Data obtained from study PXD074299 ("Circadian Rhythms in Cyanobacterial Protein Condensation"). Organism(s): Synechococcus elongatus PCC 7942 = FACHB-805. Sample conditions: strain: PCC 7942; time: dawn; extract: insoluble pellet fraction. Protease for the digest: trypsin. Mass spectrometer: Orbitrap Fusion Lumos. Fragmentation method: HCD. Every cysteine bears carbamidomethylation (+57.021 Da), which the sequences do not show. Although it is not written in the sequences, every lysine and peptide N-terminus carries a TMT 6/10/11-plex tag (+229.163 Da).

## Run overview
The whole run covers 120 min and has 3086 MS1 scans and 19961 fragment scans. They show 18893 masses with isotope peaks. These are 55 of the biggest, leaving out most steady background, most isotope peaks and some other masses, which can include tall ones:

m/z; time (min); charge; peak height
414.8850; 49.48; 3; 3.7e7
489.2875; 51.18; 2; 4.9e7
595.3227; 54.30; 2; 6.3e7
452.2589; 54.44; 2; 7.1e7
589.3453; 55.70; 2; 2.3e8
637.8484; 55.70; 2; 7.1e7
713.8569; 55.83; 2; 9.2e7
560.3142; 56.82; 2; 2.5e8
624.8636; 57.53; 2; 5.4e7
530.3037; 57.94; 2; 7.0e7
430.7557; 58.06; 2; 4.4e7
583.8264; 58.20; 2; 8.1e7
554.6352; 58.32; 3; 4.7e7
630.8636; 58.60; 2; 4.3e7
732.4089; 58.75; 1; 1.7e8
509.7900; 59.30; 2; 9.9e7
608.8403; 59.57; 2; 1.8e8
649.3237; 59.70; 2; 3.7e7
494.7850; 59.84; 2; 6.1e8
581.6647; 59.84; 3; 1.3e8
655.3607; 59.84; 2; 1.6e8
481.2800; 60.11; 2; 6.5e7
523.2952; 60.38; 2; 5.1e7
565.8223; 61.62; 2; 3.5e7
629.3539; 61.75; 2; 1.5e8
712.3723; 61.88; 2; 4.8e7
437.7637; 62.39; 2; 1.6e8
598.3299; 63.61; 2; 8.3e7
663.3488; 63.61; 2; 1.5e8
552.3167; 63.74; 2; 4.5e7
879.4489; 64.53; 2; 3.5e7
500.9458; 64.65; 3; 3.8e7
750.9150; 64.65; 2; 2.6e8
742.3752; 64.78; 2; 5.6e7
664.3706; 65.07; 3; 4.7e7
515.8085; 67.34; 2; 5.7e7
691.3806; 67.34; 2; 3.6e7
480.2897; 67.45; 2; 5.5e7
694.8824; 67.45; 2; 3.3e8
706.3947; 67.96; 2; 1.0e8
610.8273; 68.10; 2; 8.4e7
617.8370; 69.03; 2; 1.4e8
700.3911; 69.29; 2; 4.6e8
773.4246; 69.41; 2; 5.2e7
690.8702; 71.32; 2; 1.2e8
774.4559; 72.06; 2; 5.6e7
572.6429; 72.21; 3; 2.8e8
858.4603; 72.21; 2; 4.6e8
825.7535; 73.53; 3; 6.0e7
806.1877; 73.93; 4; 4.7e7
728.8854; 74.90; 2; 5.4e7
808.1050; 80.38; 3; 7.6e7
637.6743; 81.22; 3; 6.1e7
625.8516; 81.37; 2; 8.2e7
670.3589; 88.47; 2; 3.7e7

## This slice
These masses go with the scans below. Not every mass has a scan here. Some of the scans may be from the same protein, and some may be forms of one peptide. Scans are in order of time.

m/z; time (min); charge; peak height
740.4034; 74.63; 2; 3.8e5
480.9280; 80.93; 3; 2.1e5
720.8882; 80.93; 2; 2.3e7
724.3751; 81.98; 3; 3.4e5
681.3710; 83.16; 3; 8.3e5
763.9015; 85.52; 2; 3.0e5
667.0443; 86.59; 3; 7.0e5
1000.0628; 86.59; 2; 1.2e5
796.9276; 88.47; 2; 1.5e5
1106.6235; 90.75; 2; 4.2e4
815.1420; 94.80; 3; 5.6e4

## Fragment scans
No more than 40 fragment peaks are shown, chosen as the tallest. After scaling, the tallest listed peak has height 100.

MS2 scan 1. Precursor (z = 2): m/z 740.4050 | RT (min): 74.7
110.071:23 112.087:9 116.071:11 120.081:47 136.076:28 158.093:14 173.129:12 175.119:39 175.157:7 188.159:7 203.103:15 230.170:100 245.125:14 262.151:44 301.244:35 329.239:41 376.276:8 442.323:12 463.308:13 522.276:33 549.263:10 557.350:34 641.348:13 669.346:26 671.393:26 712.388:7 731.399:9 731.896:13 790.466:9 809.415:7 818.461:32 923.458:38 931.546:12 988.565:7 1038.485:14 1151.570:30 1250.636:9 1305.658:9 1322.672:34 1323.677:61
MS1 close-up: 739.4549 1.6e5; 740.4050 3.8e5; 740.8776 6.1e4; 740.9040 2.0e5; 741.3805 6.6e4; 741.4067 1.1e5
Call: VIDNFIGTESR
Match confidence: firm
Other candidates: none close
Source protein: DNA-directed RNA polymerase subunit gamma (rpoC1, P42079)
Interpreted peaks: 230.170 is tag ion; 120.081 is immonium F; 262.151 is y2; 329.239 is b1; 175.119 is y1; 923.458 is y8; 301.244 is a1; 557.350 is b3; 818.461 is b5; 1151.570 is y10; 671.393 is b4; 1038.485 is y9; 245.125 is y2-NH3; 158.093 is y1-NH3; 731.896 is p-NH3²⁺; 442.323 is b2; 931.546 is b6; 549.263 is y5; 731.399 is p-H2O²⁺; 112.087 is immonium R-NH3; 790.466 is a5; 809.415 is y7; 988.565 is b7

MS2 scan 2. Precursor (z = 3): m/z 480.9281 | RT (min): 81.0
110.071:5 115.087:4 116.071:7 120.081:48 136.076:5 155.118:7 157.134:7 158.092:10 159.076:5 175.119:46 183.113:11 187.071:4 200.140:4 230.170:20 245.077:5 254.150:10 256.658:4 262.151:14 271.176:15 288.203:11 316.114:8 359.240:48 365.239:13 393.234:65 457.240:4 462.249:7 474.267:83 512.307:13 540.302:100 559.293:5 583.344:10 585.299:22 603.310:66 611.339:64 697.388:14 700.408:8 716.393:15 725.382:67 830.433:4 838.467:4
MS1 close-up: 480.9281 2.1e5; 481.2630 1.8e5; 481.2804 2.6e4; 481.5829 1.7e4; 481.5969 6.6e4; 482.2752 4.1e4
Call: YFANLEDAIR
Match confidence: firm
Other candidates: none close
Source protein: DNA-directed RNA polymerase subunit gamma (rpoC1, P42079)
Interpreted peaks: 540.302 is b2; 474.267 is y4; 725.382 is b4; 603.310 is y5; 393.234 is b1; 611.339 is b3; 120.081 is immonium F; 359.240 is y3; 175.119 is y1; 585.299 is y5-H2O; 230.170 is tag ion; 716.393 is y6; 271.176 is y2-NH3; 697.388 is a4; 512.307 is a2; 365.239 is a1; 288.203 is y2; 158.092 is y1-NH3; 583.344 is a3; 316.114 is int EDA; 159.076 is int DA-CO; 136.076 is immonium Y; 245.077 is int ED; 838.467 is b5; 187.071 is int DA; 830.433 is y7; 457.240 is y4-NH3

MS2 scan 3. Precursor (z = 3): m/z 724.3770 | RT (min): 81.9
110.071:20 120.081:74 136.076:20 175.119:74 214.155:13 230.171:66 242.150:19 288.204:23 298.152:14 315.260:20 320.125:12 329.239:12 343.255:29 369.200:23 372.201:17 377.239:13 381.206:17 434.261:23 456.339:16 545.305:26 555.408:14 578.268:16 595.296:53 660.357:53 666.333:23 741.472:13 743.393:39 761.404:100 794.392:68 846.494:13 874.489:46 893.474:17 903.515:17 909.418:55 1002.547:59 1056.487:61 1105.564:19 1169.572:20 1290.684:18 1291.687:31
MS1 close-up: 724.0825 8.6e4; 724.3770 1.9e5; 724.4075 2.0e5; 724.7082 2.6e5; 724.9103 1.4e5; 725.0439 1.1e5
Call: FGPETLQIFDGAAPEGHR
Match confidence: firm
Other candidates: none close
Source protein: Uncharacterized protein (Synpcc7942_1875, Q31M14)
Interpreted peaks: 761.404 is b5; 175.119 is y1; 120.081 is immonium F; 794.392 is y8; 230.171 is tag ion; 1056.487 is y10; 1002.547 is b7; 909.418 is y9; 595.296 is y5; 660.357 is b4; 874.489 is b6; 743.393 is b5-H2O; 666.333 is y6; 434.261 is b2; 369.200 is y3; 110.071 is immonium H; 1169.572 is y11; 242.150 is int LQ; 578.268 is y5-NH3; 298.152 is y5²⁺; 214.155 is int LQ-CO; 846.494 is a6; 377.239 is b1; 320.125 is int FDG

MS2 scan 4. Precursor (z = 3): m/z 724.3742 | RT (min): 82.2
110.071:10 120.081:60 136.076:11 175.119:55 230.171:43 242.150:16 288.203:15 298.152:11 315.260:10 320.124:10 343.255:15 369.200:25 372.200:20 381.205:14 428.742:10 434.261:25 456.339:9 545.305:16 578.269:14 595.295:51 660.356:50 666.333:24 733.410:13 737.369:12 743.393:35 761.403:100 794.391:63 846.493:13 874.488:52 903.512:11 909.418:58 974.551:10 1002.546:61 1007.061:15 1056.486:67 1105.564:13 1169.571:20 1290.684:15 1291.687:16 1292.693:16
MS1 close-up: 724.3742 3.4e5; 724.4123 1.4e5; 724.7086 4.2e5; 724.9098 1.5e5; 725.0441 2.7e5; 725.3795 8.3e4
Same precursor as scan 3 and at about the same time. The peaks in common include scan 3's y3, y5, y5²⁺, y6, y8, y9, y10 and y11.
Call: FGPETLQIFDGAAPEGHR
Match confidence: firm
Other candidates: none close
Source protein: Uncharacterized protein (Synpcc7942_1875, Q31M14)
Interpreted peaks: 761.403 is b5; 1056.486 is y10; 794.391 is y8; 1002.546 is b7; 120.081 is immonium F; 909.418 is y9; 175.119 is y1; 874.488 is b6; 595.295 is y5; 660.356 is b4; 230.171 is tag ion; 743.393 is b5-H2O; 369.200 is y3; 434.261 is b2; 666.333 is y6; 1169.571 is y11; 242.150 is int LQ; 578.269 is y5-NH3; 733.410 is a5; 846.493 is a6; 737.369 is y7; 298.152 is y5²⁺; 110.071 is immonium H; 974.551 is a7; 320.124 is int FDG

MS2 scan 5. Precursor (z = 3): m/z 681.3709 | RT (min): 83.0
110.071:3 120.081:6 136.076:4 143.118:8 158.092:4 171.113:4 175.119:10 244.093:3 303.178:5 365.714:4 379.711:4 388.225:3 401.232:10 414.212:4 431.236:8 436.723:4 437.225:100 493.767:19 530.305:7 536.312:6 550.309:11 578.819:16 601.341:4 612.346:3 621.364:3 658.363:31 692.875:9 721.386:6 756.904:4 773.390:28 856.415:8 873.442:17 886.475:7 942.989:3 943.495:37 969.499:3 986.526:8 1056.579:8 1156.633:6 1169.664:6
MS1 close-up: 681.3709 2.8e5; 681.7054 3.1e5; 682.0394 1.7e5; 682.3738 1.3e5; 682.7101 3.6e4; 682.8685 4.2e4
Call: RGWEDLLGLDGAVQGAR
Match confidence: firm
Other candidates: none close
Source protein: Uncharacterized protein (Synpcc7942_1875, Q31M14)
Interpreted peaks: 437.225 is b5²⁺; 943.495 is y10; 658.363 is y7; 773.390 is y8; 493.767 is b6²⁺; 873.442 is b5; 578.819 is b8²⁺; 550.309 is b7²⁺; 175.119 is y1; 692.875 is b10²⁺; 1056.579 is y11; 856.415 is b5-NH3; 143.118 is int LG-CO; 431.236 is y4; 986.526 is b6; 530.305 is y5; 886.475 is y9; 721.386 is b11²⁺; 1169.664 is y12; 1156.633 is b8; 303.178 is y3; 756.904 is b12²⁺; 414.212 is y4-NH3; 601.341 is y6; 171.113 is int LG; 379.711 is b4²⁺; 158.092 is y1-NH3; 969.499 is b6-NH3; 612.346 is b3-NH3; 244.093 is int DGA

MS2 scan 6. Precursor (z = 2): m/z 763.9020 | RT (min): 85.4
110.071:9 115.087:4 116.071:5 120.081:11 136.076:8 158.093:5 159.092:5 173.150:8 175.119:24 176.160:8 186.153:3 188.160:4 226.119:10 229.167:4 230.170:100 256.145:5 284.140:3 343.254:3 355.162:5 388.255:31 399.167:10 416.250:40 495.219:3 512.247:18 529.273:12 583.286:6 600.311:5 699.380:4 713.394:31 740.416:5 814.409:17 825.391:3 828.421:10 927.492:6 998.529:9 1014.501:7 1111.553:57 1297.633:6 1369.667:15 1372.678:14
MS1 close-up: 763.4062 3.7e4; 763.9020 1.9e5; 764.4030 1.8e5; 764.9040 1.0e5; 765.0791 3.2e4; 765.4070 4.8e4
Call: WPWDLAPQER
Match confidence: firm
Other candidates: none close
Source protein: UDP-galactopyranose mutase (Synpcc7942_0946, Q31PP3)
Interpreted peaks: 230.170 is tag ion; 1111.553 is y9; 416.250 is b1; 713.394 is y6; 388.255 is a1; 175.119 is y1; 512.247 is y4-NH3; 814.409 is b4; 529.273 is y4; 399.167 is int PWD; 828.421 is y7; 226.119 is int PQ; 998.529 is b6; 1014.501 is y8; 583.286 is y5-NH3; 927.492 is b5; 159.092 is immonium W; 158.093 is y1-NH3; 600.311 is y5; 256.145 is int PW-CO; 355.162 is int PQE; 699.380 is b3; 284.140 is int PW

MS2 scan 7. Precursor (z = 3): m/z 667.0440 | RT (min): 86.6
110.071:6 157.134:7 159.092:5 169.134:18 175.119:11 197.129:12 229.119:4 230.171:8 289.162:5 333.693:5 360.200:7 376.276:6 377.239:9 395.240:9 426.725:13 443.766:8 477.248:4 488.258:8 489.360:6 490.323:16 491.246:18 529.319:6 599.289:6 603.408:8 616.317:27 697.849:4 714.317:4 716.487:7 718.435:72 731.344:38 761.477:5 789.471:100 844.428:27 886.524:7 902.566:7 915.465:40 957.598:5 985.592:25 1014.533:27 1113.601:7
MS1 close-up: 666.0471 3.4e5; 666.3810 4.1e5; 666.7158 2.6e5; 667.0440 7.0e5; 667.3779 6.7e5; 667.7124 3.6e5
Call: FILDAPVVAIDQQANR
Match confidence: firm
Other candidates: none close
Source protein: UDP-galactopyranose mutase (Synpcc7942_0946, Q31PP3)
Interpreted peaks: 789.471 is b5; 718.435 is b4; 915.465 is y8; 731.344 is y6; 844.428 is y7; 616.317 is y5; 1014.533 is y9; 985.592 is b7; 169.134 is int PV-CO; 490.323 is b2; 197.129 is int PV; 175.119 is y1; 377.239 is b1; 603.408 is b3; 230.171 is tag ion; 488.258 is y4; 886.524 is b6; 360.200 is y3; 1113.601 is y10; 599.289 is y5-NH3; 761.477 is a5; 957.598 is a7; 289.162 is y2; 714.317 is y6-NH3; 229.119 is int LD

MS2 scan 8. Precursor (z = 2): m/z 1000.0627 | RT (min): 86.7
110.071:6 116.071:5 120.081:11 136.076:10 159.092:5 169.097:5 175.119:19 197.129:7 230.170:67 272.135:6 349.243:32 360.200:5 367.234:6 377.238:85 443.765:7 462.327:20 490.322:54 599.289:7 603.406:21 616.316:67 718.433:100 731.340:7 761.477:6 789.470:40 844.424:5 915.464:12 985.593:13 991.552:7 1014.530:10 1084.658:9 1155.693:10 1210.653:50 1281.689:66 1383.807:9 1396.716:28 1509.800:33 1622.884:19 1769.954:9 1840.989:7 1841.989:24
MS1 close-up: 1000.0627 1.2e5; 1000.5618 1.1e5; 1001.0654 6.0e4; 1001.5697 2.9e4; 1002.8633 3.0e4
Same neutral mass as scan 7, in a different charge state and at about the same time. Shared peaks include scan 7's b7, y1, y3, y5, y6, y7, y8 and y9.
Call: FILDAPVVAIDQQANR
Match confidence: firm
Other candidates: none close
Source protein: UDP-galactopyranose mutase (Synpcc7942_0946, Q31PP3)
Interpreted peaks: 718.433 is b4; 377.238 is b1; 616.316 is y5; 230.170 is tag ion; 1281.689 is y12; 490.322 is b2; 1210.653 is y11; 789.470 is b5; 1509.800 is y14; 349.243 is a1; 1396.716 is y13; 603.406 is b3; 462.327 is a2; 175.119 is y1; 1622.884 is y15; 985.593 is b7; 915.464 is y8; 120.081 is immonium F; 1155.693 is b9; 1014.530 is y9; 1084.658 is b8; 1383.807 is b11; 197.129 is int PV; 599.289 is y5-NH3; 991.552 is p-NH3²⁺; 731.340 is y6; 761.477 is a5; 272.135 is y2-NH3; 367.234 is int APVV; 844.424 is y7; 360.200 is y3; 169.097 is int AP

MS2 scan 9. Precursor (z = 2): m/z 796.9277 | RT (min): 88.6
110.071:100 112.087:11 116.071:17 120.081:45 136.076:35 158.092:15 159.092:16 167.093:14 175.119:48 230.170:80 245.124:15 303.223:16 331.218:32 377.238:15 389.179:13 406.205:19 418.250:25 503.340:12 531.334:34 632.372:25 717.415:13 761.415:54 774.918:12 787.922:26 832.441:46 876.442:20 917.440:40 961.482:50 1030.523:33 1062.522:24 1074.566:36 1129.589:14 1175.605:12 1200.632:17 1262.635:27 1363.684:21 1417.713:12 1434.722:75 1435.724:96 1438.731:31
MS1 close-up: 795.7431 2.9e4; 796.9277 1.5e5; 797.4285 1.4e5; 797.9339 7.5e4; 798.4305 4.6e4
Call: TSLWDELIGSSR
Match confidence: firm
Other candidates: none close
Source protein: ATPase (SEA0032, Q8GIU0)
Interpreted peaks: 230.170 is tag ion; 761.415 is y7; 961.482 is b6; 175.119 is y1; 832.441 is b5; 1074.566 is b7; 531.334 is b3; 331.218 is b1; 1262.635 is y11; 787.922 is p-H2O²⁺; 418.250 is b2; 632.372 is y6; 1062.522 is y9; 876.442 is y8; 406.205 is y4; 303.223 is a1; 159.092 is immonium W; 158.092 is y1-NH3; 245.124 is y2-NH3; 389.179 is y4-NH3; 717.415 is b4; 503.340 is a3; 1175.605 is y10; 112.087 is immonium R-NH3

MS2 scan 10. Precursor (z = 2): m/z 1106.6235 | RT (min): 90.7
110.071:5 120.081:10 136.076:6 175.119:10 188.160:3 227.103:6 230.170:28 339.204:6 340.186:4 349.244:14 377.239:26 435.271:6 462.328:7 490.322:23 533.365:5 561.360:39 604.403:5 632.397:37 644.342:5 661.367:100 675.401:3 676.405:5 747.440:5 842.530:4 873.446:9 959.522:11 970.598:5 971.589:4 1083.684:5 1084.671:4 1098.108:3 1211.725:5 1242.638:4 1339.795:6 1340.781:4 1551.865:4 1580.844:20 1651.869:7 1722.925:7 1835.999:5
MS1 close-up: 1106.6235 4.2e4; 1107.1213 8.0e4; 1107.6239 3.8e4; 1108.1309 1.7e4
Call: FLAAPLQLQQPDPELFR
Match confidence: firm
Other candidates: none close
Source protein: Biopolymer transport ExbB like protein (Synpcc7942_2429, Q31KG0)
Interpreted peaks: 661.367 is y5; 561.360 is b3; 632.397 is b4; 230.170 is tag ion; 377.239 is b1; 490.322 is b2; 1580.844 is y13; 349.244 is a1; 175.119 is y1; 120.081 is immonium F; 873.446 is y7; 1651.869 is y14; 1722.925 is y15; 462.328 is a2; 435.271 is y3; 1339.795 is b10; 227.103 is int PE; 339.204 is int PLQ; 1211.725 is b9; 970.598 is b7; 1835.999 is y16; 1083.684 is b8; 533.365 is a3; 604.403 is a4; 644.342 is y5-NH3; 340.186 is int PEL; 1242.638 is y10; 1551.865 is b12; 1340.781 is b10 M+1; 1084.671 is b8 M+1; 842.530 is b6; 971.589 is b7 M+1; 1098.108 is p-NH3²⁺

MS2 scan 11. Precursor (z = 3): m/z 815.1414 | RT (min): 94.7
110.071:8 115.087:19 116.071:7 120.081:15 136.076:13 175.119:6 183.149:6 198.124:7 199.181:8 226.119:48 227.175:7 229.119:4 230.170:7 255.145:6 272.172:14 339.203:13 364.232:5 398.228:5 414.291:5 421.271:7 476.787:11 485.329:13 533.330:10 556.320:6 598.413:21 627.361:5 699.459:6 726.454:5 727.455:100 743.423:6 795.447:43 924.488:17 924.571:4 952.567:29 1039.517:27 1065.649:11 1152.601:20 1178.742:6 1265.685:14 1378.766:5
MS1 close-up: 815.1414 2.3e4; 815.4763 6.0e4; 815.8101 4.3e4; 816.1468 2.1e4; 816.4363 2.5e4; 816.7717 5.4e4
Call: ALALEPQLLLLDEPAAGLNPR
Match confidence: firm
Other candidates: none close
Source protein: ATPase (SEA0032, Q8GIU0)
Interpreted peaks: 727.455 is b5; 226.119 is int PQ; 795.447 is y8; 952.567 is b7; 1039.517 is y10; 598.413 is b4; 1152.601 is y11; 924.488 is y9; 1265.685 is y12; 272.172 is y2; 339.203 is int PQL; 485.329 is b3; 1065.649 is b8; 199.181 is int LL-CO; 227.175 is int LL; 230.170 is tag ion; 198.124 is int PQ-CO; 699.459 is a5; 556.320 is y5; 175.119 is y1; 255.145 is y2-NH3; 1178.742 is b9; 414.291 is b2; 627.361 is y6; 1378.766 is y13; 398.228 is y8²⁺; 924.571 is a7; 229.119 is int LD

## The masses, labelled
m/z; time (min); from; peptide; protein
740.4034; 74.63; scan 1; VIDNFIGTESR; rpoC1
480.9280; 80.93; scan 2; YFANLEDAIR; rpoC1
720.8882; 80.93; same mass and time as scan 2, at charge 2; YFANLEDAIR; rpoC1
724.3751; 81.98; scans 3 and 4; FGPETLQIFDGAAPEGHR; Uncharacterized protein (Q31M14)
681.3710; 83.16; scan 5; RGWEDLLGLDGAVQGAR; Uncharacterized protein (Q31M14)
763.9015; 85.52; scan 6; WPWDLAPQER; UDP-galactopyranose mutase (Q31PP3)
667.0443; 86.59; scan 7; FILDAPVVAIDQQANR; UDP-galactopyranose mutase (Q31PP3)
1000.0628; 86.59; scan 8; FILDAPVVAIDQQANR; UDP-galactopyranose mutase (Q31PP3)
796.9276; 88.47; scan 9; TSLWDELIGSSR; ATPase (Q8GIU0)
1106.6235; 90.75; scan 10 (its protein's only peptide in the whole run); FLAAPLQLQQPDPELFR; Biopolymer transport ExbB like protein (Q31KG0) (rests on one peptide)
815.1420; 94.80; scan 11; ALALEPQLLLLDEPAAGLNPR; ATPase (Q8GIU0)

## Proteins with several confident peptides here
- Scans 1 and 2: 2 peptides of DNA-directed RNA polymerase subunit gamma (rpoC1, P42079). These scans cover residues 229-239 and 533-542 of its 624 residues.
- Scans 3, 4 and 5: 2 peptides of Uncharacterized protein (Synpcc7942_1875, Q31M14). These scans cover residues 199-215 and 274-291 of its 466 residues.
- Scans 6, 7 and 8: 2 peptides of UDP-galactopyranose mutase (Synpcc7942_0946, Q31PP3). These scans cover residues 140-149 and 259-274 of its 495 residues.
- Scans 9 and 11: 2 peptides of ATPase (SEA0032, Q8GIU0). These scans cover residues 109-120 and 165-185 of its 253 residues.